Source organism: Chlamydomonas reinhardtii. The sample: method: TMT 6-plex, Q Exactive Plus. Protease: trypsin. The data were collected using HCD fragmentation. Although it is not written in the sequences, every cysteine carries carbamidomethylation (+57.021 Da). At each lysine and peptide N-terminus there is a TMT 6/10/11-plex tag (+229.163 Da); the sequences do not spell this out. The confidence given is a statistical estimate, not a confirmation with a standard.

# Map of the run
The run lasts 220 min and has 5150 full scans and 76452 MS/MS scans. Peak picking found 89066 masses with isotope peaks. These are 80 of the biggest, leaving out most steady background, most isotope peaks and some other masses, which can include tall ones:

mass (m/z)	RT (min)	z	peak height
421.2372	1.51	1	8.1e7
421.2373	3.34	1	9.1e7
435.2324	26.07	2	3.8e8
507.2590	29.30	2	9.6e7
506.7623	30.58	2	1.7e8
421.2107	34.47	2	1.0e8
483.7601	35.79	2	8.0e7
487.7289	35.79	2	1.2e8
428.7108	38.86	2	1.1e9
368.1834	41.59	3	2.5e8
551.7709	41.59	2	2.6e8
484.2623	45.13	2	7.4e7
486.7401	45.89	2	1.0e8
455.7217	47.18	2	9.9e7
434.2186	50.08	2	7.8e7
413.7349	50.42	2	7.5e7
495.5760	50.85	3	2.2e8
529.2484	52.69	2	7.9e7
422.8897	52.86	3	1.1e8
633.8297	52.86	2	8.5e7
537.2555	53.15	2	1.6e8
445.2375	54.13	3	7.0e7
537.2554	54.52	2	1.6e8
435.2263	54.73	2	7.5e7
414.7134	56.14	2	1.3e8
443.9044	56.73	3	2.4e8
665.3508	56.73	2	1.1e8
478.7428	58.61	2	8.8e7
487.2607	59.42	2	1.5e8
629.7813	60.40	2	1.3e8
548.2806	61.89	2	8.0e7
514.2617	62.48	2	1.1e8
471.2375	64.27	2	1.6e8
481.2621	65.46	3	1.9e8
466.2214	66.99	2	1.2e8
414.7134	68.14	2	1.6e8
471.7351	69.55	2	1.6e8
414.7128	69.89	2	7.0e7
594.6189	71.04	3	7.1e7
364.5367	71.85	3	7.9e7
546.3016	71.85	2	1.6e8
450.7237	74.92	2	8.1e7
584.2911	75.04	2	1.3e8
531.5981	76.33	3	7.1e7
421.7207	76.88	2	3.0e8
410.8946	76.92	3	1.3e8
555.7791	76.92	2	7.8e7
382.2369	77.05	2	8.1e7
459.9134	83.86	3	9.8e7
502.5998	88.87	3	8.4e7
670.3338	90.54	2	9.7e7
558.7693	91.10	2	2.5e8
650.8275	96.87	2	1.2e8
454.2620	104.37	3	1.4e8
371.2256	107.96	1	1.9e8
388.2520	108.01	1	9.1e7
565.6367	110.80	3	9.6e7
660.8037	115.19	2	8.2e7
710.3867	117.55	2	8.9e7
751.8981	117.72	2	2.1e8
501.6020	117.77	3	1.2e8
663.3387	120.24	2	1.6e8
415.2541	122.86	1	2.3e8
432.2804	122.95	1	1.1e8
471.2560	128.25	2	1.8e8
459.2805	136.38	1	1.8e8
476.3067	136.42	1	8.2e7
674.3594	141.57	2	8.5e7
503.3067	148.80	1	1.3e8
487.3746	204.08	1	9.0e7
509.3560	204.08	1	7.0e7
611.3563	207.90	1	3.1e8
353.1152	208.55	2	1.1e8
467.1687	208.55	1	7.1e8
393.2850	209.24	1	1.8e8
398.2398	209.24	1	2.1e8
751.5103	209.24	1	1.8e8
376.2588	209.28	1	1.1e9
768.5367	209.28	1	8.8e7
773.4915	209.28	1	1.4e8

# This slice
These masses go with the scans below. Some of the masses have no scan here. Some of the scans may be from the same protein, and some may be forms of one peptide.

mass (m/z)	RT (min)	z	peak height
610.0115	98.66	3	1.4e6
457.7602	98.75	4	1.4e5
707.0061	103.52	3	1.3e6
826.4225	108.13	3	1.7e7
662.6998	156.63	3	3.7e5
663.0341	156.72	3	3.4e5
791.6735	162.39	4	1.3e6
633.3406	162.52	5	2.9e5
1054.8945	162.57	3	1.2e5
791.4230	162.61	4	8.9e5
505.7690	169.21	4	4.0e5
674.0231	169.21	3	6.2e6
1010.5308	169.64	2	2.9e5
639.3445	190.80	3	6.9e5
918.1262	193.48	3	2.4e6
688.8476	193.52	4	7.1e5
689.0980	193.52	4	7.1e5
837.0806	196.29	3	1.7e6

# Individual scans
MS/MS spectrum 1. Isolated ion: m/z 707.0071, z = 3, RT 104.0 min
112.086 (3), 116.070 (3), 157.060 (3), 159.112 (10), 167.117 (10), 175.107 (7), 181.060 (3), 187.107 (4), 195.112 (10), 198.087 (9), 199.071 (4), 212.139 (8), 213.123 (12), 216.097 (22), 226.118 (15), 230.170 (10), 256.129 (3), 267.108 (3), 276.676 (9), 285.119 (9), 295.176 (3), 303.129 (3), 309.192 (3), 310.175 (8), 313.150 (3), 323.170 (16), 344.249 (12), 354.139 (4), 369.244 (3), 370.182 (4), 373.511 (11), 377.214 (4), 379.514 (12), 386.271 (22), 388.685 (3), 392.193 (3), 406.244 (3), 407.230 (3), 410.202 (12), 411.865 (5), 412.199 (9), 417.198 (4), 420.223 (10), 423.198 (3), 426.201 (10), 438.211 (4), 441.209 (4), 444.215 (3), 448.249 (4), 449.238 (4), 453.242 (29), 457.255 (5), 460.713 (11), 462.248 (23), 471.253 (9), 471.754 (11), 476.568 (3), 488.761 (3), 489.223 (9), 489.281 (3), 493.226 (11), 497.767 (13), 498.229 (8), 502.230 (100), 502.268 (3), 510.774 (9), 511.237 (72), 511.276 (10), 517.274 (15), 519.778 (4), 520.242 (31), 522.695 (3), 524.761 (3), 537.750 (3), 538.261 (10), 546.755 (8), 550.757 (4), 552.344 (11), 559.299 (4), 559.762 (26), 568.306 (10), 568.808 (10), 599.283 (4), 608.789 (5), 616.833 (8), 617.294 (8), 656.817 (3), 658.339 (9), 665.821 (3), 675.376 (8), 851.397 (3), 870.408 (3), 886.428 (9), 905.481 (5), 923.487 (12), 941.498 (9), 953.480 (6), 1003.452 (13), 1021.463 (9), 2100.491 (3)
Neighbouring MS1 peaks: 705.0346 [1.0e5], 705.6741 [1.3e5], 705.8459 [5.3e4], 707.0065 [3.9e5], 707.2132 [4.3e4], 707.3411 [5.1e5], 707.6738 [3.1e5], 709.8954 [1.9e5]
Candidate: RPS[Phospho]GSGSTPPPPQSQSSVG
Probability: 80%
Could also be: RPSGS[Phospho]GSTPPPPQSQSSVG - 5%
Localization is not certain.
Fragment assignments for the leading candidate:
- 175.11: y(2)
- 886.43: y(9)
- 386.27: b(1)
- 851.40: b(6)
- 426.20: b(6)^2
- 520.24: b(8)^2
- 617.29: b(10)^2
- 665.82: b(11)^2
- 552.34: b(3)-H3PO4
- 276.68: b(3)-H3PO4^2
- 388.69: b(5)-H2O^2
- 377.21: b(6)-H3PO4^2
- 417.20: b(6)-H2O^2
- 460.71: b(7)-H2O^2
- 941.50: b(8)-H3PO4
- 1021.46: b(8)-H2O
- 471.25: b(8)-H3PO4^2
- 511.24: b(8)-H2O^2
- 519.78: b(9)-H3PO4^2
- 559.76: b(9)-H2O^2
- 568.31: b(10)-H3PO4^2
- 616.83: b(11)-H3PO4^2
- 656.82: b(11)-H2O^2
- 285.12: SQS-H2O internal
- 303.13: SQS internal
- 313.15: PQS internal
- 323.17: PPQ internal
- 410.20: PPQS internal
- 420.22: PPPQ internal
- 441.21: PQSQ internal
- 517.27: PPPPQ internal
- 538.26: PPQSQ internal
- 112.09: R-NH3 immonium
- 230.17: tag ion
- 471.75: b(8)-H3PO4^2 iso1
- 568.81: b(10)-H3PO4^2 iso1

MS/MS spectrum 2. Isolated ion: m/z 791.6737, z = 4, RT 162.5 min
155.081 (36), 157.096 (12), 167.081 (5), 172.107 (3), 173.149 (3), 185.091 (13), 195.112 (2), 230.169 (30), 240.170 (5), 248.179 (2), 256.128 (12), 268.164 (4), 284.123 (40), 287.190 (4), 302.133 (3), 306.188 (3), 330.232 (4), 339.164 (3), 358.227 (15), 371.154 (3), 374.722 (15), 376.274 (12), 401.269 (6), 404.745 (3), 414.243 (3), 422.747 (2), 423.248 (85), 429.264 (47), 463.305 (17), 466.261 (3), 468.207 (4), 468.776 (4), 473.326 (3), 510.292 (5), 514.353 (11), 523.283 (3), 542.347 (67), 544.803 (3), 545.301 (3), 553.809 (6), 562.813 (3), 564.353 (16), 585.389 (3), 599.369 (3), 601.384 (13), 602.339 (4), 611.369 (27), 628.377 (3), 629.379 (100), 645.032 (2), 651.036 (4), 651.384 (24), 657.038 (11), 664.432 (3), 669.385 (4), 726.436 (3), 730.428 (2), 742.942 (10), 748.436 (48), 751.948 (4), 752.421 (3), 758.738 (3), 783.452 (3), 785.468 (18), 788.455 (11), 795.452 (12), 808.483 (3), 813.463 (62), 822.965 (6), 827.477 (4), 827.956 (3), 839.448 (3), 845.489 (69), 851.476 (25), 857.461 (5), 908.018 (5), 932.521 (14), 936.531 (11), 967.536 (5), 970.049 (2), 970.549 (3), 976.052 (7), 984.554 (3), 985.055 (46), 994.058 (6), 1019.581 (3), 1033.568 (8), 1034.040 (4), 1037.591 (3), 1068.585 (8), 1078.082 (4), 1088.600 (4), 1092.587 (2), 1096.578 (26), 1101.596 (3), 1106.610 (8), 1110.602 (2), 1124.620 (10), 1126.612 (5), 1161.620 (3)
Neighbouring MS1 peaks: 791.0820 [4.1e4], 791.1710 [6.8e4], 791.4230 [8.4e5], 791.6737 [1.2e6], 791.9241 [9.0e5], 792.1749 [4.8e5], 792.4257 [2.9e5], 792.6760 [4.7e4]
Candidate: GAALSPSPGEPGLGS[Phospho]GKQTSPPSTSK as its M+1 isotope
Probability: 99%
Fragment assignments:
- 376.27: y(1)
- 463.31: y(2)
- 564.35: y(3)
- 651.38: y(4)
- 748.44: y(5)
- 374.72: y(5)^2
- 845.49: y(6)
- 423.25: y(6)^2
- 932.52: y(7)
- 1033.57: y(8)
- 1161.62: y(9)
- 788.46: y(11)^2
- 1034.04: y(16)^2
- 287.19: b(1)
- 358.23: b(2)
- 429.26: b(3)
- 542.35: b(4)
- 629.38: b(5)
- 726.44: b(6)
- 813.46: b(7)
- 967.54: b(9)
- 1096.58: b(10)
- 730.43: y(5)-H2O
- 827.48: y(6)-H2O
- 414.24: y(6)-H2O^2
- 822.97: y(12)-H3PO4^2
- 851.48: y(13)-H3PO4^2
- 908.02: y(14)-H3PO4^2
- 936.53: y(15)-H3PO4^2
- 985.06: y(16)-H3PO4^2
- 1078.08: y(18)-H3PO4^2
- 1126.61: y(19)-H3PO4^2
- 611.37: b(5)-H2O
- 795.45: b(7)-H2O
- 1110.60: b(20)-H3PO4^2
- 330.23: a(2)
- 401.27: a(3)
- 514.35: a(4)
- 601.38: a(5)
- 785.47: a(7)
- 1068.59: a(10)
- 155.08: PG internal
- 157.10: SP-CO internal
- 167.08: SP-H2O internal
- 185.09: SP internal
- 195.11: PP internal
- 268.16: PGL internal
- 284.12: PGE internal
- 339.16: PSPG internal
- 371.15: SPGE internal
- 468.21: PSPGE internal
- 230.17: tag ion

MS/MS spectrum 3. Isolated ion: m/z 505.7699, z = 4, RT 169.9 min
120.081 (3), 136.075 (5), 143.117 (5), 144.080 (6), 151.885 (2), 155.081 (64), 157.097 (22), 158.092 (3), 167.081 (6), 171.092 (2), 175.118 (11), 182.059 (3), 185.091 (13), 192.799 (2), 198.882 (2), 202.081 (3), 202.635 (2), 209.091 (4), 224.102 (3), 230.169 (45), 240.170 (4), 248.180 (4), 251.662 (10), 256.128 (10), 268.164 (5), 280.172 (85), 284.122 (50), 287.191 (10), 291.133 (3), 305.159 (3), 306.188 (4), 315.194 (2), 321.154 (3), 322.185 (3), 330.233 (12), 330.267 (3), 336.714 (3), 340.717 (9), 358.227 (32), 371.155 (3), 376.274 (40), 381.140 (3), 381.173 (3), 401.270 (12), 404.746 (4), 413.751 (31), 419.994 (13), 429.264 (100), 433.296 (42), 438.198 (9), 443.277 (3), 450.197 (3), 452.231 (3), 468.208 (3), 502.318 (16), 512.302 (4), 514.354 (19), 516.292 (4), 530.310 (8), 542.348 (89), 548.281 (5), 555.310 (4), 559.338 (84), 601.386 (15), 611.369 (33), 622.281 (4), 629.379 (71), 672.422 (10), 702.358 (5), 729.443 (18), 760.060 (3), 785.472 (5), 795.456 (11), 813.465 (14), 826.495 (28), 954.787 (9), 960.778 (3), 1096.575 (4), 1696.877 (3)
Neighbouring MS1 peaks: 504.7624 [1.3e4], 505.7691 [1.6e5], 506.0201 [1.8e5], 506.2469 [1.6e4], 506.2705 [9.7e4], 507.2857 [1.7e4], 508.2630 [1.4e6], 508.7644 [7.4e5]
Candidate: GAALSPSPGEPGLGS[Phospho]GK
Probability: 99%
Fragment assignments:
- 376.27: y(1)
- 433.30: y(2)
- 287.19: b(1)
- 358.23: b(2)
- 429.26: b(3)
- 542.35: b(4)
- 629.38: b(5)
- 813.47: b(7)
- 1096.58: b(10)
- 502.32: y(3)-H3PO4
- 251.66: y(3)-H3PO4^2
- 559.34: y(4)-H3PO4
- 280.17: y(4)-H3PO4^2
- 672.42: y(5)-H3PO4
- 336.71: y(5)-H3PO4^2
- 729.44: y(6)-H3PO4
- 826.50: y(7)-H3PO4
- 413.75: y(7)-H3PO4^2
- 555.31: y(10)-H3PO4^2
- 611.37: b(5)-H2O
- 795.46: b(7)-H2O
- 330.23: a(2)
- 401.27: a(3)
- 514.35: a(4)
- 601.39: a(5)
- 785.47: a(7)
- 155.08: PG internal
- 157.10: SP-CO internal
- 167.08: SP-H2O internal
- 185.09: SP internal
- 268.16: PGL internal
- 284.12: PGE internal
- 371.16: SPGE internal
- 381.17: PGEP internal
- 438.20: PGEPG internal
- 468.21: PSPGE internal
- 230.17: tag ion

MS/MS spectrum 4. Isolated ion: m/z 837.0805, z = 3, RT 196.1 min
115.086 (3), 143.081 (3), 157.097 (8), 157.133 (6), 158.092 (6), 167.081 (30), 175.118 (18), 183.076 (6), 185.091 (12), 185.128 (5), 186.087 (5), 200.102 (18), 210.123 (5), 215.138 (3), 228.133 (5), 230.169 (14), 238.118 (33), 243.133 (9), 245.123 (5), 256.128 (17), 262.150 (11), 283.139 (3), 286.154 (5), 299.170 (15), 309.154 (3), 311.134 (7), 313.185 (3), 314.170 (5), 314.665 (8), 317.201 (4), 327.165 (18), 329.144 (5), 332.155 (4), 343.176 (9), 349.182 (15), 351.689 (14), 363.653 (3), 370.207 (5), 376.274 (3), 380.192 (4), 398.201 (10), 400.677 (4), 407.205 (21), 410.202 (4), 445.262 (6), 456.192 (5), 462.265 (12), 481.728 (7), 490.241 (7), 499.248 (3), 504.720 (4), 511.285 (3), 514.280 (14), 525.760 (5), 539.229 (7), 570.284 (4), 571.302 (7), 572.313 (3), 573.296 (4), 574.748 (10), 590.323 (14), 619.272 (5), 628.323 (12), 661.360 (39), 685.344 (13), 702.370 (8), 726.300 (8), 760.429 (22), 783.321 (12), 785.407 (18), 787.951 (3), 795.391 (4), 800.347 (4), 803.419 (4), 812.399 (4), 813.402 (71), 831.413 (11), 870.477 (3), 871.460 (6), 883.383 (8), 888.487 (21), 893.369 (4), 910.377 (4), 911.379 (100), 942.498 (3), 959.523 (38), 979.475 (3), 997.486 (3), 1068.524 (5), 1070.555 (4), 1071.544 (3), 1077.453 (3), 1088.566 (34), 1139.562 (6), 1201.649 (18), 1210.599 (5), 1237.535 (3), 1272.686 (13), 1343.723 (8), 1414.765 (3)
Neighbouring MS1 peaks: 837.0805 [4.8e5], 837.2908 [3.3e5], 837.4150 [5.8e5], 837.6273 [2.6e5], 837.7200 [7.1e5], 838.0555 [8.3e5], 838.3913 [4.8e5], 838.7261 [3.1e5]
Candidate: SQS[Phospho]GGGQPSAAALEAQVAQLSSR
Probability: 99%
Fragment assignments:
- 175.12: y(1)
- 262.15: y(2)
- 349.18: y(3)
- 462.27: y(4)
- 590.32: y(5)
- 661.36: y(6)
- 760.43: y(7)
- 888.49: y(8)
- 959.52: y(9)
- 1088.57: y(10)
- 1201.65: y(11)
- 1272.69: y(12)
- 1343.72: y(13)
- 1414.77: y(14)
- 317.20: b(1)
- 445.26: b(2)
- 726.30: b(5)
- 783.32: b(6)
- 911.38: b(7)
- 1237.54: b(11)
- 158.09: y(1)-NH3
- 245.12: y(2)-NH3
- 332.16: y(3)-NH3
- 572.31: y(5)-H2O
- 573.30: y(5)-NH3
- 870.48: y(8)-H2O
- 871.46: y(8)-NH3
- 942.50: y(9)-NH3
- 1070.56: y(10)-H2O
- 1071.54: y(10)-NH3
- 514.28: b(3)-H3PO4
- 571.30: b(4)-H3PO4
- 628.32: b(5)-H3PO4
- 685.34: b(6)-H3PO4
- 813.40: b(7)-H3PO4
- 893.37: b(7)-H2O
- 997.49: b(9)-H3PO4
- 1077.45: b(9)-H2O
- 1068.52: b(10)-H3PO4
- 1139.56: b(11)-H3PO4
- 1210.60: b(12)-H3PO4
- 883.38: a(7)
- 115.09: AA-CO internal
- 143.08: AA internal
- 157.10: PS-CO internal
- 157.13: AL-CO internal
- 167.08: PS-H2O internal
- 185.09: PS internal
- 185.13: AL internal
- 186.09: GQ internal
- 200.10: AQ internal
- 215.14: LE-CO internal
- 228.13: QV internal
- 238.12: PSA-H2O internal
- 243.13: LE internal
- 256.13: PSA internal
- 283.14: GQP internal
- 299.17: AQV internal
- 311.13: EAQ-H2O internal
- 313.19: AQL internal
- 314.17: ALE internal
- 327.17: PSAA internal
- 329.14: EAQ internal
- 370.21: AQVA internal
- 398.20: PSAAA internal
- 511.29: PSAAAL internal
- 230.17: tag ion

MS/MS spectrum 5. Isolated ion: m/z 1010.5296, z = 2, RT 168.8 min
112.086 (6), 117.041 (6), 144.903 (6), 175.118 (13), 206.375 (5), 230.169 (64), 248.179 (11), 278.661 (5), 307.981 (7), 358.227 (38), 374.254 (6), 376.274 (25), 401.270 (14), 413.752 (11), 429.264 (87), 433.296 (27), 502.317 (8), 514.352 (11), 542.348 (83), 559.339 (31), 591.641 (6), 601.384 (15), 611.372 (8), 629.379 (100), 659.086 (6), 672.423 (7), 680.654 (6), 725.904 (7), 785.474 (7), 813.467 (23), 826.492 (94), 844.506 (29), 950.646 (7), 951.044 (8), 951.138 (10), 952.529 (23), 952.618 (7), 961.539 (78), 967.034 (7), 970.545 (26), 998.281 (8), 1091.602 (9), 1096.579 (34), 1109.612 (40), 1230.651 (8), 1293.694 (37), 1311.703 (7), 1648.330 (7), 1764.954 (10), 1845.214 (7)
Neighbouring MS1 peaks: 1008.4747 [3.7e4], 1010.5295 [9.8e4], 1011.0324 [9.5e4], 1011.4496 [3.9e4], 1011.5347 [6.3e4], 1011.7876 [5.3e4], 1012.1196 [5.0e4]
Same neutral mass as scan 3, at another charge. Shared peaks include that scan's b(2), b(3), b(4), b(5), b(7), b(10), y(1) and y(2).
Candidate: GAALSPSPGEPGLGS[Phospho]GK
Probability: 99%
Fragment assignments:
- 376.27: y(1)
- 433.30: y(2)
- 358.23: b(2)
- 429.26: b(3)
- 542.35: b(4)
- 629.38: b(5)
- 813.47: b(7)
- 1096.58: b(10)
- 502.32: y(3)-H3PO4
- 559.34: y(4)-H3PO4
- 672.42: y(5)-H3PO4
- 826.49: y(7)-H3PO4
- 1109.61: y(10)-H3PO4
- 1293.69: y(12)-H3PO4
- 611.37: b(5)-H2O
- 401.27: a(3)
- 514.35: a(4)
- 601.38: a(5)
- 785.47: a(7)
- 961.54: precursor-H3PO4^2
- 230.17: tag ion

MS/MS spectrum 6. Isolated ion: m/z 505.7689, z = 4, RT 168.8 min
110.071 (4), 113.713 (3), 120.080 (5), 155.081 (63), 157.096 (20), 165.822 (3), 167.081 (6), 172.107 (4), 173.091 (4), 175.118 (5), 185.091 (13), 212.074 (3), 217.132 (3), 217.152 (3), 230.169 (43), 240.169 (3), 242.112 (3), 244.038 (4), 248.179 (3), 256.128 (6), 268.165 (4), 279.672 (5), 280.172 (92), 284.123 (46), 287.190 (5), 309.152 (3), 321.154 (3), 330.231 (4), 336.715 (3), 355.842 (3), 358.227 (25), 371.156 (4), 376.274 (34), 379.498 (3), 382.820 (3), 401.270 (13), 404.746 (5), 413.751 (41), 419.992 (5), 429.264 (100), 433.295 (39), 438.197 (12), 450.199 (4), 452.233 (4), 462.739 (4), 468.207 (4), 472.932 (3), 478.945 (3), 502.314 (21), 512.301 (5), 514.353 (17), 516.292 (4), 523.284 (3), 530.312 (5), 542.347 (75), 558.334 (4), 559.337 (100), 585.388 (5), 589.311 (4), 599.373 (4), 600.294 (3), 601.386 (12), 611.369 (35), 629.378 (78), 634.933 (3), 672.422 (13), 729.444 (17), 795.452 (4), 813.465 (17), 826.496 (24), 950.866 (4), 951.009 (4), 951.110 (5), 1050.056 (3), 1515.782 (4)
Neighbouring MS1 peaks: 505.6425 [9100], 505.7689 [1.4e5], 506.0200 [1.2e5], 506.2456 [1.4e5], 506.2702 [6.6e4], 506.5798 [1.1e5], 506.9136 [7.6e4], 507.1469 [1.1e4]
The same neutral mass as scan 5, in a different charge state and at about the same time. Recurring here: scan 5's b(2), b(3), b(4), b(5), b(7), y(1) and y(2).
Candidate: GAALSPSPGEPGLGS[Phospho]GK
Probability: 99%
Fragment assignments:
- 376.27: y(1)
- 433.30: y(2)
- 217.15: y(2)^2
- 600.29: y(3)
- 462.74: y(7)^2
- 287.19: b(1)
- 358.23: b(2)
- 429.26: b(3)
- 542.35: b(4)
- 629.38: b(5)
- 813.47: b(7)
- 502.31: y(3)-H3PO4
- 559.34: y(4)-H3PO4
- 280.17: y(4)-H3PO4^2
- 672.42: y(5)-H3PO4
- 336.72: y(5)-H3PO4^2
- 729.44: y(6)-H3PO4
- 826.50: y(7)-H3PO4
- 413.75: y(7)-H3PO4^2
- 611.37: b(5)-H2O
- 795.45: b(7)-H2O
- 330.23: a(2)
- 401.27: a(3)
- 514.35: a(4)
- 601.39: a(5)
- 155.08: PG internal
- 157.10: SP-CO internal
- 167.08: SP-H2O internal
- 185.09: SP internal
- 242.11: SPG internal
- 268.17: PGL internal
- 284.12: PGE internal
- 371.16: SPGE internal
- 438.20: PGEPG internal
- 468.21: PSPGE internal
- 230.17: tag ion

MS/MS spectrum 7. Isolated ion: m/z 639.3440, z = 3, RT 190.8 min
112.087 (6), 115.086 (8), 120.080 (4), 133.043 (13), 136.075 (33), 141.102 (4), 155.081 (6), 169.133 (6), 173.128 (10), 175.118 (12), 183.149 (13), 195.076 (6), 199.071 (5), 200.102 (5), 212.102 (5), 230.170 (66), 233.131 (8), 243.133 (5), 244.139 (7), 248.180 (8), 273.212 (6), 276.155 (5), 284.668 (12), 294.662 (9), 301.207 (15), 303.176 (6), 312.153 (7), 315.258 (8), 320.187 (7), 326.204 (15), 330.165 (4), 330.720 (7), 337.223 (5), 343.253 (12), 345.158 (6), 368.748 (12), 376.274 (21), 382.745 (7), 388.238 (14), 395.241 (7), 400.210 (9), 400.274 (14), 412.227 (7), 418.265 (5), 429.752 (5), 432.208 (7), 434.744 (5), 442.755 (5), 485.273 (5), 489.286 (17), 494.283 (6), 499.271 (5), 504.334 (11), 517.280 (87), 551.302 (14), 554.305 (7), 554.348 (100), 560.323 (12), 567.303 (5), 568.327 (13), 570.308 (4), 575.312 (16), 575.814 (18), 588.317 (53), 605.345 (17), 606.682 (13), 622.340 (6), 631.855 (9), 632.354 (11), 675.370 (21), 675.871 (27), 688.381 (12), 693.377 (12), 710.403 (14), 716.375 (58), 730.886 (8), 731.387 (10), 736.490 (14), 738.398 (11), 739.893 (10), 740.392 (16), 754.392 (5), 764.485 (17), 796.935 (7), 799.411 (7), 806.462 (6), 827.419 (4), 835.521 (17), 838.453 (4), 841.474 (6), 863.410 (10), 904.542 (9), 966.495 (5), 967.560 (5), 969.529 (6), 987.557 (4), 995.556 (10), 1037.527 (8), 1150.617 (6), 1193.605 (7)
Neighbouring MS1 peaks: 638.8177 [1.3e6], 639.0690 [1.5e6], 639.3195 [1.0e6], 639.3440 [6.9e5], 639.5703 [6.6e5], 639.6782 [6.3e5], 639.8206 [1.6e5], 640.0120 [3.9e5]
Candidate: LGPGPIACLAAPARS[Phospho]R
Probability: 99%
Fragment assignments:
- 175.12: y(1)
- 343.25: b(1)
- 400.27: b(2)
- 554.35: b(4)
- 764.49: b(6)
- 835.52: b(7)
- 995.56: b(8)
- 244.14: y(2)-H3PO4
- 568.33: y(5)-H3PO4
- 284.67: y(5)-H3PO4^2
- 320.19: y(6)-H3PO4^2
- 710.40: y(7)-H3PO4
- 738.40: y(15)-H3PO4^2
- 315.26: a(1)
- 736.49: a(6)
- 967.56: a(8)
- 606.68: precursor-H3PO4^3
- 212.10: GPG internal
- 345.16: IAC internal
- 112.09: R-NH3 immonium
- 133.04: C(cam) immonium
- 230.17: tag ion

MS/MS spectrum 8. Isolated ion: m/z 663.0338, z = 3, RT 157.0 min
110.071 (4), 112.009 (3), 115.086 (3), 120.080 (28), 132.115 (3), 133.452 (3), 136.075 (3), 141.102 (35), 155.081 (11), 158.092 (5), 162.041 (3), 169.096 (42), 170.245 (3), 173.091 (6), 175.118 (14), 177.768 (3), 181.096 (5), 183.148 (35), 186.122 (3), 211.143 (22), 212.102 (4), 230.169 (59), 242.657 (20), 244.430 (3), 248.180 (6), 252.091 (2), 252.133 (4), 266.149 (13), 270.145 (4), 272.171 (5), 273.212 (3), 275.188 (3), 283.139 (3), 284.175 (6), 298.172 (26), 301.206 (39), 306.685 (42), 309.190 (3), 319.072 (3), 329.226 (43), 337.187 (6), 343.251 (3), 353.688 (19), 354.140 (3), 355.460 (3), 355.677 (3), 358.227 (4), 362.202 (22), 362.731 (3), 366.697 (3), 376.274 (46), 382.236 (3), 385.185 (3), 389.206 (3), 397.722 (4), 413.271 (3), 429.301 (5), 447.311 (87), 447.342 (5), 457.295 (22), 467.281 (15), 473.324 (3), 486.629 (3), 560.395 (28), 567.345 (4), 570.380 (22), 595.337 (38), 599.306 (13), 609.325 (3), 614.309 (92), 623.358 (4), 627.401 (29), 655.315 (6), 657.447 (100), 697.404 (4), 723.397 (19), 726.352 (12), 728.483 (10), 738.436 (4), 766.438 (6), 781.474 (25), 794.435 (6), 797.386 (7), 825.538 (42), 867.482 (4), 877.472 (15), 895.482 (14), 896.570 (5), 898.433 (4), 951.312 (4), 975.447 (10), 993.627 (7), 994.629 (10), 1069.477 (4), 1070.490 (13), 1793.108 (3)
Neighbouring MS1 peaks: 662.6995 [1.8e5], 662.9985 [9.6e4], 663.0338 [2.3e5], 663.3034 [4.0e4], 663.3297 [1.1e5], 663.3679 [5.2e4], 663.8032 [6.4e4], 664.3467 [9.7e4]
Candidate: APS[Phospho]QQATPAPAPLAK as its M+1 isotope
Probability: 99%
Fragment assignments:
- 376.27: y(1)
- 447.31: y(2)
- 560.40: y(3)
- 657.45: y(4)
- 329.23: y(4)^2
- 728.48: y(5)
- 825.54: y(6)
- 413.27: y(6)^2
- 896.57: y(7)
- 993.63: y(8)
- 301.21: b(1)
- 429.30: y(2)-H2O
- 467.28: b(3)-H3PO4
- 595.34: b(4)-H3PO4
- 723.40: b(5)-H3PO4
- 794.44: b(6)-H3PO4
- 895.48: b(7)-H3PO4
- 975.45: b(7)-H2O
- 273.21: a(1)
- 252.13: ATP-H2O internal
- 266.15: PAP internal
- 270.15: ATP internal
- 337.19: PAPA internal
- 230.17: tag ion
- 994.63: y(8) iso1

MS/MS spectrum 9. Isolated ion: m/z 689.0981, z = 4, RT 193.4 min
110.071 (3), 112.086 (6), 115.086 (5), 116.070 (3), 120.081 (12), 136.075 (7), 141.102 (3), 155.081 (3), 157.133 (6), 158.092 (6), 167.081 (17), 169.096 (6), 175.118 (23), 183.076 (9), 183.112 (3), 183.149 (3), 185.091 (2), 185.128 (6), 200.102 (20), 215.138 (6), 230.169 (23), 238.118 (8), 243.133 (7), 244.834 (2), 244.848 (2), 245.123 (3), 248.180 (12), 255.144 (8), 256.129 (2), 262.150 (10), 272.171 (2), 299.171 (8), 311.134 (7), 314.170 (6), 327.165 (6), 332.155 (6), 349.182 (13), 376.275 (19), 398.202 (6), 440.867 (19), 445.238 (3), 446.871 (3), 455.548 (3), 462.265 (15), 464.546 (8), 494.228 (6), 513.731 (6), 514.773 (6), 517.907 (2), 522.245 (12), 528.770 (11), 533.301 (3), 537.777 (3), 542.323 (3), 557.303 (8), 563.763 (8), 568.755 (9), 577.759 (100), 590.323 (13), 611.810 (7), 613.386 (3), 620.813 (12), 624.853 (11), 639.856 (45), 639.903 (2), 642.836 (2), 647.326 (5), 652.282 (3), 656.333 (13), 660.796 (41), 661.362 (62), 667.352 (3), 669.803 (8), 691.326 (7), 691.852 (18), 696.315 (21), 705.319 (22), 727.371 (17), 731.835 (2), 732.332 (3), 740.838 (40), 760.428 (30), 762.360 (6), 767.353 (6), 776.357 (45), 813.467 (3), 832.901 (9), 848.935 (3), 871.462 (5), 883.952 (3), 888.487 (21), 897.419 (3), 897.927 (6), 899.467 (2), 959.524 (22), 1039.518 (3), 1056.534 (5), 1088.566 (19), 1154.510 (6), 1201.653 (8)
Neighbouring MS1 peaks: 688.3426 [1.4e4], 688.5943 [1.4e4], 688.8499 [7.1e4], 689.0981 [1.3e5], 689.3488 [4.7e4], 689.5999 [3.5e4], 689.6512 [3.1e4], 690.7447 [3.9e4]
Candidate: SRSQS[Phospho]GGGQPSAAALEAQVAQLSSR as its M+1 isotope
Probability: 45%
Could also be: SRS[Phospho]QSGGGQPSAAALEAQVAQLSSR as its M+1 isotope - 30%; S[Phospho]RSQSGGGQPSAAALEAQVAQLSSR as its M+1 isotope - 20%
Localization is not certain.
Fragment assignments for the leading candidate:
- 175.12: y(1)
- 262.15: y(2)
- 349.18: y(3)
- 462.27: y(4)
- 590.32: y(5)
- 661.36: y(6)
- 760.43: y(7)
- 888.49: y(8)
- 959.52: y(9)
- 1088.57: y(10)
- 1201.65: y(11)
- 513.73: b(8)^2
- 1154.51: b(9)
- 577.76: b(9)^2
- 669.80: b(11)^2
- 705.32: b(12)^2
- 740.84: b(13)^2
- 776.36: b(14)^2
- 832.90: b(15)^2
- 897.42: b(16)^2
- 158.09: y(1)-NH3
- 245.12: y(2)-NH3
- 332.16: y(3)-NH3
- 445.24: y(4)-NH3
- 542.32: b(3)-H2O
- 871.46: b(7)-H3PO4
- 1056.53: b(9)-H3PO4
- 528.77: b(9)-H3PO4^2
- 568.76: b(9)-H2O^2
- 620.81: b(11)-H3PO4^2
- 660.80: b(11)-H2O^2
- 656.33: b(12)-H3PO4^2
- 696.32: b(12)-H2O^2
- 691.85: b(13)-H3PO4^2
- 731.84: b(13)-H2O^2
- 732.33: b(13)-NH3^2
- 727.37: b(14)-H3PO4^2
- 767.35: b(14)-H2O^2
- 883.95: b(17)-H3PO4^2
- 157.13: AL-CO internal
- 167.08: PS-H2O internal
- 185.09: PS internal
- 185.13: AL internal
- 200.10: AQ internal
- 215.14: LE-CO internal
- 238.12: PSA-H2O internal
- 243.13: LE internal
- 256.13: PSA internal
- 299.17: AQV internal
- 314.17: ALE internal
- 327.17: PSAA internal
- 398.20: PSAAA internal
- 112.09: R-NH3 immonium
- 230.17: tag ion
- 897.93: b(16)^2 iso1

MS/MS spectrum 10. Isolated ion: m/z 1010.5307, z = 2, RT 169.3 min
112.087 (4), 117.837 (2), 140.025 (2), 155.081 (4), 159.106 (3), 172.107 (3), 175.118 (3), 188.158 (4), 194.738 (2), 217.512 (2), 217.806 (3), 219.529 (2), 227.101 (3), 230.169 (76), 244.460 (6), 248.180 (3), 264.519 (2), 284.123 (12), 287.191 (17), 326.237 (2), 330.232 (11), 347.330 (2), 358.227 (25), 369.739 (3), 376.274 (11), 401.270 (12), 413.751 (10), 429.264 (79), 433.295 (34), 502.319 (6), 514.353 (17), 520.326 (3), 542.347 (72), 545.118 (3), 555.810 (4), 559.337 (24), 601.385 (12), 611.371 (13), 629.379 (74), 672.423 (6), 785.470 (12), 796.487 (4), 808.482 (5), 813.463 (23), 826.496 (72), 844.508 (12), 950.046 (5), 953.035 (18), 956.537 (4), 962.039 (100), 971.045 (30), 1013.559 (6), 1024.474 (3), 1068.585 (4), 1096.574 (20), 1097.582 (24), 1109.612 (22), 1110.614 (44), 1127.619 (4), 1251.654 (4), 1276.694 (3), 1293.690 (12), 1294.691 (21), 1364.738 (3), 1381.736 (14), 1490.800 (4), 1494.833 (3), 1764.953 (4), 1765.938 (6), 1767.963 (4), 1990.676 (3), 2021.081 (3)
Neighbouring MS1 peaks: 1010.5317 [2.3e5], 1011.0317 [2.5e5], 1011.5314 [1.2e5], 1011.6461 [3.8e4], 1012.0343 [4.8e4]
Same neutral mass as scan 6, at another charge and at about the same time. Shared peaks include scan 6's b(1), b(2), b(3), b(4), b(5), b(7), y(1) and y(2).
Candidate: GAALSPSPGEPGLGS[Phospho]GK
Probability: 99%
Fragment assignments:
- 376.27: y(1)
- 433.30: y(2)
- 287.19: b(1)
- 358.23: b(2)
- 429.26: b(3)
- 542.35: b(4)
- 629.38: b(5)
- 813.46: b(7)
- 1096.57: b(10)
- 502.32: y(3)-H3PO4
- 559.34: y(4)-H3PO4
- 672.42: y(5)-H3PO4
- 826.50: y(7)-H3PO4
- 1109.61: y(10)-H3PO4
- 1293.69: y(12)-H3PO4
- 611.37: b(5)-H2O
- 330.23: a(2)
- 401.27: a(3)
- 514.35: a(4)
- 601.39: a(5)
- 785.47: a(7)
- 1068.59: a(10)
- 155.08: PG internal
- 227.10: EP internal
- 284.12: PGE internal
- 230.17: tag ion
- 1097.58: b(10) iso1

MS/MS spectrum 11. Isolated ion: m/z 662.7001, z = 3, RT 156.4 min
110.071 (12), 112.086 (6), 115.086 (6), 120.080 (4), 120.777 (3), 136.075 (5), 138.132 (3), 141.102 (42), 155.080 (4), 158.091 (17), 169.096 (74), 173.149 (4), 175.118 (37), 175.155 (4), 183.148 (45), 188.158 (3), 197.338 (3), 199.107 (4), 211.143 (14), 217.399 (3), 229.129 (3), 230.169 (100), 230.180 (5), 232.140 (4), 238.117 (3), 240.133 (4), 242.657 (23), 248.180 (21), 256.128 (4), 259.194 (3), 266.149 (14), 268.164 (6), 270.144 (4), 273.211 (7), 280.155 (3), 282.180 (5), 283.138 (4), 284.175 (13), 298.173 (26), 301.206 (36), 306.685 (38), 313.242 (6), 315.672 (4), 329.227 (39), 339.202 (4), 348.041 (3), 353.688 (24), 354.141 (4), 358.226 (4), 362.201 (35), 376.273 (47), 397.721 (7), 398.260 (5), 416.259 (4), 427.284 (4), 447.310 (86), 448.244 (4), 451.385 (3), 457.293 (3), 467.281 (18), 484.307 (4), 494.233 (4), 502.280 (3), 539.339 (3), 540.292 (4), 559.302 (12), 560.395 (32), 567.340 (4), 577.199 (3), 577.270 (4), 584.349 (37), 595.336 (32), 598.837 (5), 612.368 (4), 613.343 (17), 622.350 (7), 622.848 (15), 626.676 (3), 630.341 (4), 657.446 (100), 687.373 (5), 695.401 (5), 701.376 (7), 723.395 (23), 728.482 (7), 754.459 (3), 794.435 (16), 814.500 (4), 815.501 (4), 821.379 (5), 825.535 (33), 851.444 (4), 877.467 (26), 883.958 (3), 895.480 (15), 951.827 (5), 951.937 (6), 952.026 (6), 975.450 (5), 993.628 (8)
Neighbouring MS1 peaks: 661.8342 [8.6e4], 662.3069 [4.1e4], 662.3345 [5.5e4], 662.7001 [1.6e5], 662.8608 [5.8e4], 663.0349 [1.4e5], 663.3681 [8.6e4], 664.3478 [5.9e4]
Candidate: APS[Phospho]QQATPAPAPLAK
Probability: 99%
Fragment assignments:
- 376.27: y(1)
- 447.31: y(2)
- 560.40: y(3)
- 657.45: y(4)
- 329.23: y(4)^2
- 728.48: y(5)
- 825.54: y(6)
- 993.63: y(8)
- 301.21: b(1)
- 398.26: b(2)
- 821.38: b(5)
- 467.28: b(3)-H3PO4
- 595.34: b(4)-H3PO4
- 723.40: b(5)-H3PO4
- 794.44: b(6)-H3PO4
- 895.48: b(7)-H3PO4
- 975.45: b(7)-H2O
- 273.21: a(1)
- 240.13: APA internal
- 266.15: PAP internal
- 270.14: ATP internal
- 282.18: APL internal
- 230.17: tag ion

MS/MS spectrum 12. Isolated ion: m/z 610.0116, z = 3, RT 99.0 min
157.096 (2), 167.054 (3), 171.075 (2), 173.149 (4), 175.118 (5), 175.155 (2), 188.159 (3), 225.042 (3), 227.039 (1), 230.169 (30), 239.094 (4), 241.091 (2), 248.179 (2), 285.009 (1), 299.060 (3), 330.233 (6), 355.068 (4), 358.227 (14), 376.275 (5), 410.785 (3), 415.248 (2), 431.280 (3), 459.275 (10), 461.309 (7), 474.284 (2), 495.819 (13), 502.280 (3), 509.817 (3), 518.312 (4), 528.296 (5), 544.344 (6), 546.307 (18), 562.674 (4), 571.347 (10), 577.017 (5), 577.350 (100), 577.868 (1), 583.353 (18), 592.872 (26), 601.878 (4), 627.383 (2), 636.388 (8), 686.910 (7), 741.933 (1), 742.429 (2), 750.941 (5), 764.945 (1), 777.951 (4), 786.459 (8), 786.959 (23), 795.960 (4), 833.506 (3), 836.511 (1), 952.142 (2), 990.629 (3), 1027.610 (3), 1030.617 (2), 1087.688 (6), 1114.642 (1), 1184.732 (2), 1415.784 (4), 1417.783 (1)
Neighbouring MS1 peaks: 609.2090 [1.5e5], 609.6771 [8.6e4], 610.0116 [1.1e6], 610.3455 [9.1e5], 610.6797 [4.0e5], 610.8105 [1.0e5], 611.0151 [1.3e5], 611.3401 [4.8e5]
Candidate: QTSPPS[Phospho]TSKK
Probability: 90%
Could also be: QTSPPST[Phospho]SKK - 10%
Localization is not certain.
Fragment assignments for the leading candidate:
- 376.28: y(1)
- 410.79: y(3)^2
- 461.31: y(4)^2
- 358.23: b(1)
- 459.28: b(2)
- 546.31: b(3)
- 990.63: y(5)-H3PO4
- 495.82: y(5)-H3PO4^2
- 1087.69: y(6)-H3PO4
- 544.34: y(6)-H3PO4^2
- 1184.73: y(7)-H3PO4
- 592.87: y(7)-H3PO4^2
- 636.39: y(8)-H3PO4^2
- 686.91: y(9)-H3PO4^2
- 528.30: b(3)-H2O
- 330.23: a(1)
- 431.28: a(2)
- 518.31: a(3)
- 577.35: precursor-H3PO4^3
- 230.17: tag ion

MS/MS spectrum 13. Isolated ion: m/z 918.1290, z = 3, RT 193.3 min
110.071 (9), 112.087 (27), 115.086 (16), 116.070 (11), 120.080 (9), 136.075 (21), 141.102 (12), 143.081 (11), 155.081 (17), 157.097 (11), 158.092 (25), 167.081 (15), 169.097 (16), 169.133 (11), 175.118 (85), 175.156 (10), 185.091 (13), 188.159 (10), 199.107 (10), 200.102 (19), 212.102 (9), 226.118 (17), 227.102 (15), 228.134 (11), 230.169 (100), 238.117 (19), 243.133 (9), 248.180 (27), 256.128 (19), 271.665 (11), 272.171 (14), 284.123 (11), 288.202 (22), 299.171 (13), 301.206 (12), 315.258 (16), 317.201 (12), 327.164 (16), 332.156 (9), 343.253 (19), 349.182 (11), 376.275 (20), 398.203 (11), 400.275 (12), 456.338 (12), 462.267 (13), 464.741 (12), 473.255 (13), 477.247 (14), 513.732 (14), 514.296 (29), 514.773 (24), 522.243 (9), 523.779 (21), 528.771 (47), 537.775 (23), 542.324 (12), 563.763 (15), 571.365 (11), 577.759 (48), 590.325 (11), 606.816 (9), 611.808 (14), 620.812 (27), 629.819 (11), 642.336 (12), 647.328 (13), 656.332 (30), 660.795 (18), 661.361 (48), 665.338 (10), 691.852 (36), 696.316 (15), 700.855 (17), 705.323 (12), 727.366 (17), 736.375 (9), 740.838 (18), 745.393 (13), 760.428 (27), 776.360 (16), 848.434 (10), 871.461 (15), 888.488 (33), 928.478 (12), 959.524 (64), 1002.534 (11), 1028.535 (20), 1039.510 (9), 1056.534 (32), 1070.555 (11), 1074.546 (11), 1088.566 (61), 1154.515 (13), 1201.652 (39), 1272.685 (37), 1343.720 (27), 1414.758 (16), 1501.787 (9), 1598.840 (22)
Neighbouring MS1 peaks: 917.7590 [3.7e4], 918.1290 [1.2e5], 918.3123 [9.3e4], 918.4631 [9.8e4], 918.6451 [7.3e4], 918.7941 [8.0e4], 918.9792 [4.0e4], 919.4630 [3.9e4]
Against scan 4, the neutral mass is about 243.15 Da heavier. Recurring here: that scan's y(7), y(8), y(9), y(10), y(11), y(12), y(13) and y(14). Moved by the same mass: scan 4's b(7) to 1154.52 (b(9) here).
Candidate: SRS[Phospho]QSGGGQPSAAALEAQVAQLSSR
Probability: 85%
Could also be: S[Phospho]RSQSGGGQPSAAALEAQVAQLSSR - 5%; SRSQS[Phospho]GGGQPSAAALEAQVAQLSSR - 5%
Localization is not certain.
Fragment assignments for the leading candidate:
- 175.12: y(1)
- 349.18: y(3)
- 462.27: y(4)
- 590.33: y(5)
- 661.36: y(6)
- 760.43: y(7)
- 888.49: y(8)
- 959.52: y(9)
- 1088.57: y(10)
- 1201.65: y(11)
- 1272.69: y(12)
- 1343.72: y(13)
- 1414.76: y(14)
- 1501.79: y(15)
- 1598.84: y(16)
- 317.20: b(1)
- 513.73: b(8)^2
- 1154.52: b(9)
- 577.76: b(9)^2
- 705.32: b(12)^2
- 740.84: b(13)^2
- 776.36: b(14)^2
- 158.09: y(1)-NH3
- 332.16: y(3)-NH3
- 1070.56: y(10)-H2O
- 542.32: b(3)-H3PO4
- 271.67: b(3)-H3PO4^2
- 871.46: b(7)-H3PO4
- 928.48: b(8)-H3PO4
- 464.74: b(8)-H3PO4^2
- 1056.53: b(9)-H3PO4
- 528.77: b(9)-H3PO4^2
- 620.81: b(11)-H3PO4^2
- 660.80: b(11)-H2O^2
- 656.33: b(12)-H3PO4^2
- 696.32: b(12)-H2O^2
- 691.85: b(13)-H3PO4^2
- 727.37: b(14)-H3PO4^2
- 848.43: b(16)-H3PO4^2
- 115.09: AA-CO internal
- 143.08: AA internal
- 157.10: PS-CO internal
- 167.08: PS-H2O internal
- 185.09: PS internal
- 200.10: AQ internal
- 226.12: QP internal
- 228.13: QV internal
- 238.12: PSA-H2O internal
- 243.13: LE internal
- 256.13: PSA internal
- 299.17: AQV internal
- 327.16: PSAA internal
- 398.20: PSAAA internal
- 112.09: R-NH3 immonium
- 230.17: tag ion

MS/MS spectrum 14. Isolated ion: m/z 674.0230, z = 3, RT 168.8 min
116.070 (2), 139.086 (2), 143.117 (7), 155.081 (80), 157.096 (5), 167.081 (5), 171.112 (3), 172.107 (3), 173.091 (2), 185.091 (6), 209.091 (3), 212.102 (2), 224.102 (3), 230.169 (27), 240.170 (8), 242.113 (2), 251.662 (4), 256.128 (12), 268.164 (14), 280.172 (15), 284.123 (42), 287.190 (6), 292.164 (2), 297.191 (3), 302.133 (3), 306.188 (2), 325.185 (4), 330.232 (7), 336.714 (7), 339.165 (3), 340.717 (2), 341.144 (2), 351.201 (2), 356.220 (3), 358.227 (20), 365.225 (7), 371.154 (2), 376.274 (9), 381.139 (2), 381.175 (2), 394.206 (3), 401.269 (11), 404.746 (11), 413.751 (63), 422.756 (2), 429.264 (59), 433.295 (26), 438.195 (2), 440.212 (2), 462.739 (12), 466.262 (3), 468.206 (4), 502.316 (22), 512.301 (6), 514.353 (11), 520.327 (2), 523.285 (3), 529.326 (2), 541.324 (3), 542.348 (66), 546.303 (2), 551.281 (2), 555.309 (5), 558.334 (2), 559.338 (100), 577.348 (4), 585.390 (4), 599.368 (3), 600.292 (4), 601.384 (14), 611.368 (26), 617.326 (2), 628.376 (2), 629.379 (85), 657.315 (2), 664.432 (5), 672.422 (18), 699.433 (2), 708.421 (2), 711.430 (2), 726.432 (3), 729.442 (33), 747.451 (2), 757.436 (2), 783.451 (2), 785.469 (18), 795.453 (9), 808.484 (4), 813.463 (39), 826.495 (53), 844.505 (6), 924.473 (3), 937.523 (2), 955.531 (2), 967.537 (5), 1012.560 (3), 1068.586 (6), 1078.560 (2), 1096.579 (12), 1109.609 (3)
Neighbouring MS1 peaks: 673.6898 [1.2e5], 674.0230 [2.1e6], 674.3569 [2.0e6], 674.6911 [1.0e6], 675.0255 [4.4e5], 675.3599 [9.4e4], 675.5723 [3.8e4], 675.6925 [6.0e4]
The same neutral mass as scan 10, at another charge. Recurring here: scan 10's b(2), b(3), b(4), b(5), b(7), b(10), y(1) and y(2).
Candidate: GAALSPSPGEPGLGS[Phospho]GK
Probability: 99%
Fragment assignments:
- 376.27: y(1)
- 433.30: y(2)
- 600.29: y(3)
- 657.32: y(4)
- 924.47: y(7)
- 462.74: y(7)^2
- 287.19: b(1)
- 358.23: b(2)
- 429.26: b(3)
- 542.35: b(4)
- 629.38: b(5)
- 726.43: b(6)
- 813.46: b(7)
- 967.54: b(9)
- 1096.58: b(10)
- 502.32: y(3)-H3PO4
- 251.66: y(3)-H3PO4^2
- 559.34: y(4)-H3PO4
- 280.17: y(4)-H3PO4^2
- 672.42: y(5)-H3PO4
- 336.71: y(5)-H3PO4^2
- 729.44: y(6)-H3PO4
- 365.23: y(6)-H3PO4^2
- 826.50: y(7)-H3PO4
- 413.75: y(7)-H3PO4^2
- 955.53: y(8)-H3PO4
- 1012.56: y(9)-H3PO4
- 1109.61: y(10)-H3PO4
- 555.31: y(10)-H3PO4^2
- 611.37: b(5)-H2O
- 708.42: b(6)-H2O
- 795.45: b(7)-H2O
- 1078.56: b(10)-H2O
- 330.23: a(2)
- 401.27: a(3)
- 514.35: a(4)
- 601.38: a(5)
- 785.47: a(7)
- 1068.59: a(10)
- 143.12: GL-CO internal
- 155.08: PG internal
- 157.10: SP-CO internal
- 167.08: SP-H2O internal
- 171.11: GL internal
- 185.09: SP internal
- 224.10: SPG-H2O internal
- 242.11: SPG internal
- 268.16: PGL internal
- 284.12: PGE internal
- 325.19: PGLG internal
- 339.17: PSPG internal
- 341.14: GEPG internal
- 371.15: SPGE internal
- 381.18: PGEP internal
- 438.20: PGEPG internal
- 468.21: PSPGE internal
- 551.28: PGEPGL internal
- 230.17: tag ion

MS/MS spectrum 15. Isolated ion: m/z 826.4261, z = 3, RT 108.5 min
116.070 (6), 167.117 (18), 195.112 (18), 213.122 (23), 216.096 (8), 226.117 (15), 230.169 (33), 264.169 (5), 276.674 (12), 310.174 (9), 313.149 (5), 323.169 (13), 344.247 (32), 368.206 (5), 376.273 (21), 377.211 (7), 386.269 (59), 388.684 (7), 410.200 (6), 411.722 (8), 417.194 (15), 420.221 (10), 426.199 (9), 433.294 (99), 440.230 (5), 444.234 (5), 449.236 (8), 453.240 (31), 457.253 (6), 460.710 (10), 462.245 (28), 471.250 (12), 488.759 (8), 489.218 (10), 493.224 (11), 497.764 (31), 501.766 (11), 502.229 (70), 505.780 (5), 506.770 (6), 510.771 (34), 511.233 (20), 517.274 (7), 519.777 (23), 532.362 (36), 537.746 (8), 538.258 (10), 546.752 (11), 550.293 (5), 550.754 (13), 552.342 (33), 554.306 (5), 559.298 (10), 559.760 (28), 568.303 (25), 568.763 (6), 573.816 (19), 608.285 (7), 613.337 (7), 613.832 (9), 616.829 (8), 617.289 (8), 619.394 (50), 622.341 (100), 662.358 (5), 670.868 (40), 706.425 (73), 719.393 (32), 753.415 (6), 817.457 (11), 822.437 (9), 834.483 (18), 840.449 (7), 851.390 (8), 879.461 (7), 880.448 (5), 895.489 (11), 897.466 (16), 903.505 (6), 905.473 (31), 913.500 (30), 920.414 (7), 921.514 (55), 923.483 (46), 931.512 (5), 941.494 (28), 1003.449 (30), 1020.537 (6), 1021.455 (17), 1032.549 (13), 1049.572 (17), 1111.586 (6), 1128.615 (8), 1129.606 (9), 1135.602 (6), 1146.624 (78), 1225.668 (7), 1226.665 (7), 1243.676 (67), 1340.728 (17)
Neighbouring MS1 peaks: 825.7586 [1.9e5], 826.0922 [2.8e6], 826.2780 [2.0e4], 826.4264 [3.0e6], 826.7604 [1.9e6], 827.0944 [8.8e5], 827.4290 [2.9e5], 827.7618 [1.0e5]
Candidate: RPS[Phospho]GSGSTPPPPQSQSSVGK as its M+1 isotope
Probability: 85%
Could also be: RPSGS[Phospho]GSTPPPPQSQSSVGK as its M+1 isotope - 10%
Localization is not certain.
Fragment assignments for the leading candidate:
- 376.27: y(1)
- 433.29: y(2)
- 532.36: y(3)
- 619.39: y(4)
- 706.43: y(5)
- 834.48: y(6)
- 921.51: y(7)
- 1049.57: y(8)
- 1146.62: y(9)
- 573.82: y(9)^2
- 1243.68: y(10)
- 622.34: y(10)^2
- 1340.73: y(11)
- 670.87: y(11)^2
- 719.39: y(12)^2
- 386.27: b(1)
- 851.39: b(6)
- 426.20: b(6)^2
- 568.76: b(9)^2
- 617.29: b(10)^2
- 817.46: y(6)-NH3
- 903.51: y(7)-H2O
- 1032.55: y(8)-NH3
- 1128.62: y(9)-H2O
- 1129.61: y(9)-NH3
- 1225.67: y(10)-H2O
- 613.34: y(10)-H2O^2
- 613.83: y(10)-NH3^2
- 662.36: y(11)-NH3^2
- 552.34: b(3)-H3PO4
- 276.67: b(3)-H3PO4^2
- 388.68: b(5)-H2O^2
- 753.42: b(6)-H3PO4
- 377.21: b(6)-H3PO4^2
- 417.19: b(6)-H2O^2
- 840.45: b(7)-H3PO4
- 920.41: b(7)-H2O
- 460.71: b(7)-H2O^2
- 941.49: b(8)-H3PO4
- 1021.46: b(8)-H2O
- 471.25: b(8)-H3PO4^2
- 511.23: b(8)-H2O^2
- 519.78: b(9)-H3PO4^2
- 559.76: b(9)-H2O^2
- 1135.60: b(10)-H3PO4
- 568.30: b(10)-H3PO4^2
- 608.29: b(10)-H2O^2
- 616.83: b(11)-H3PO4^2
- 880.45: b(16)-H3PO4^2
- 167.12: PP-CO internal
- 195.11: PP internal
- 216.10: QS internal
- 226.12: PQ internal
- 313.15: PQS internal
- 323.17: PPQ internal
- 410.20: PPQS internal
- 420.22: PPPQ internal
- 517.27: PPPPQ internal
- 538.26: PPQSQ internal
- 230.17: tag ion
- 1226.67: y(10)-H2O iso1

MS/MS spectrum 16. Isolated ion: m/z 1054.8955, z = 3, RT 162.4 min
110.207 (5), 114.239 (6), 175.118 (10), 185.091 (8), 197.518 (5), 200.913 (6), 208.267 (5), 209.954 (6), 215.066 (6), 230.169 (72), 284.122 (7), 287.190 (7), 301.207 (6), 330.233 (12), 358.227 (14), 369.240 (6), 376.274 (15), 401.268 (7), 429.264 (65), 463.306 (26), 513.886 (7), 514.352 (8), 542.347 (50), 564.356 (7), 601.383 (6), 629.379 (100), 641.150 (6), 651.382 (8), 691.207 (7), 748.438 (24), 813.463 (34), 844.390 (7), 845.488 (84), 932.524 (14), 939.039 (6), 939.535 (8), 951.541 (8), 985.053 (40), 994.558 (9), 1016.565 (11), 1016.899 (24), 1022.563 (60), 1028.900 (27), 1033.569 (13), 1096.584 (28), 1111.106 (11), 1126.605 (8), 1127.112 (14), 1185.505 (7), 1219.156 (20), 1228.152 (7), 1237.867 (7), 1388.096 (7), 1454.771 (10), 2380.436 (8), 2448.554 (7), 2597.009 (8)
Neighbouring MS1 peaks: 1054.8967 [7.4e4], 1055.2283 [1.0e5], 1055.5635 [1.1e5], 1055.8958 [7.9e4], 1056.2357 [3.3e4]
Against scan 3, this peptide measures about 1142.61 Da heavier. Shared peaks include that scan's b(1), b(2), b(3), b(4), b(5), b(7), b(10) and y(1).
Candidate: GAALSPSPGEPGLGS[Phospho]GKQTSPPSTSK
Probability: 98%
Fragment assignments:
- 376.27: y(1)
- 463.31: y(2)
- 564.36: y(3)
- 651.38: y(4)
- 748.44: y(5)
- 845.49: y(6)
- 932.52: y(7)
- 1033.57: y(8)
- 287.19: b(1)
- 358.23: b(2)
- 429.26: b(3)
- 542.35: b(4)
- 629.38: b(5)
- 813.46: b(7)
- 1096.58: b(10)
- 985.05: y(16)-H3PO4^2
- 1126.61: y(19)-H3PO4^2
- 330.23: a(2)
- 401.27: a(3)
- 514.35: a(4)
- 601.38: a(5)
- 185.09: SP internal
- 284.12: PGE internal
- 230.17: tag ion
- 1127.11: y(19)-H3PO4^2 iso1

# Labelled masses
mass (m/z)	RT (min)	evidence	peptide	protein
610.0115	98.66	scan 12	QTSPPS[Phospho]TSKK (site uncertain)	Importin subunit alpha (A0A2K3E1G3)
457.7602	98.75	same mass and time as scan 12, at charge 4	QTSPPS[Phospho]TSKK (site uncertain)	Importin subunit alpha (A0A2K3E1G3)
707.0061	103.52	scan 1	RPS[Phospho]GSGSTPPPPQSQSSVG (site uncertain)	Importin subunit alpha (A0A2K3E1G3)
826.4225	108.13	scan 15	RPS[Phospho]GSGSTPPPPQSQSSVGK as its M+1 isotope (site uncertain)	Importin subunit alpha (A0A2K3E1G3)
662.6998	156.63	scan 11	APS[Phospho]QQATPAPAPLAK	Importin subunit alpha (A0A2K3E1G3)
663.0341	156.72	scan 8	APS[Phospho]QQATPAPAPLAK as its M+1 isotope	Importin subunit alpha (A0A2K3E1G3)
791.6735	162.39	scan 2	GAALSPSPGEPGLGS[Phospho]GKQTSPPSTSK as its M+1 isotope	Importin subunit alpha (A0A2K3E1G3)
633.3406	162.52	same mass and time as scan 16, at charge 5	GAALSPSPGEPGLGS[Phospho]GKQTSPPSTSK	Importin subunit alpha (A0A2K3E1G3)
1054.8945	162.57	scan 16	GAALSPSPGEPGLGS[Phospho]GKQTSPPSTSK	Importin subunit alpha (A0A2K3E1G3)
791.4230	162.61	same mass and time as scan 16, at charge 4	GAALSPSPGEPGLGS[Phospho]GKQTSPPSTSK	Importin subunit alpha (A0A2K3E1G3)
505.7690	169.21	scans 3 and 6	GAALSPSPGEPGLGS[Phospho]GK	Importin subunit alpha (A0A2K3E1G3)
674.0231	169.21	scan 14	GAALSPSPGEPGLGS[Phospho]GK	Importin subunit alpha (A0A2K3E1G3)
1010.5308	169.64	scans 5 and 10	GAALSPSPGEPGLGS[Phospho]GK	Importin subunit alpha (A0A2K3E1G3)
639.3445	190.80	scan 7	LGPGPIACLAAPARS[Phospho]R	Importin subunit alpha (A0A2K3E1G3)
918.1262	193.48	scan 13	SRS[Phospho]QSGGGQPSAAALEAQVAQLSSR (site uncertain)	Importin subunit alpha (A0A2K3E1G3)
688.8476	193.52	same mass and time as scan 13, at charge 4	SRS[Phospho]QSGGGQPSAAALEAQVAQLSSR (site uncertain)	Importin subunit alpha (A0A2K3E1G3)
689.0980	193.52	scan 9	SRSQS[Phospho]GGGQPSAAALEAQVAQLSSR as its M+1 isotope (site uncertain)	Importin subunit alpha (A0A2K3E1G3)
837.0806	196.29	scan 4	SQS[Phospho]GGGQPSAAALEAQVAQLSSR	Importin subunit alpha (A0A2K3E1G3)

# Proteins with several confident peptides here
- Scans 1, 2, 3, 4, 5, 6, 7, 8, 9, 10, 11, 12, 13, 14, 15 and 16: 9 peptides of Importin subunit alpha (CHLRE_02g094350v5, A0A2K3E1G3). These scans cover residues 10-36, 119-153 and 204-242 of its 721 residues.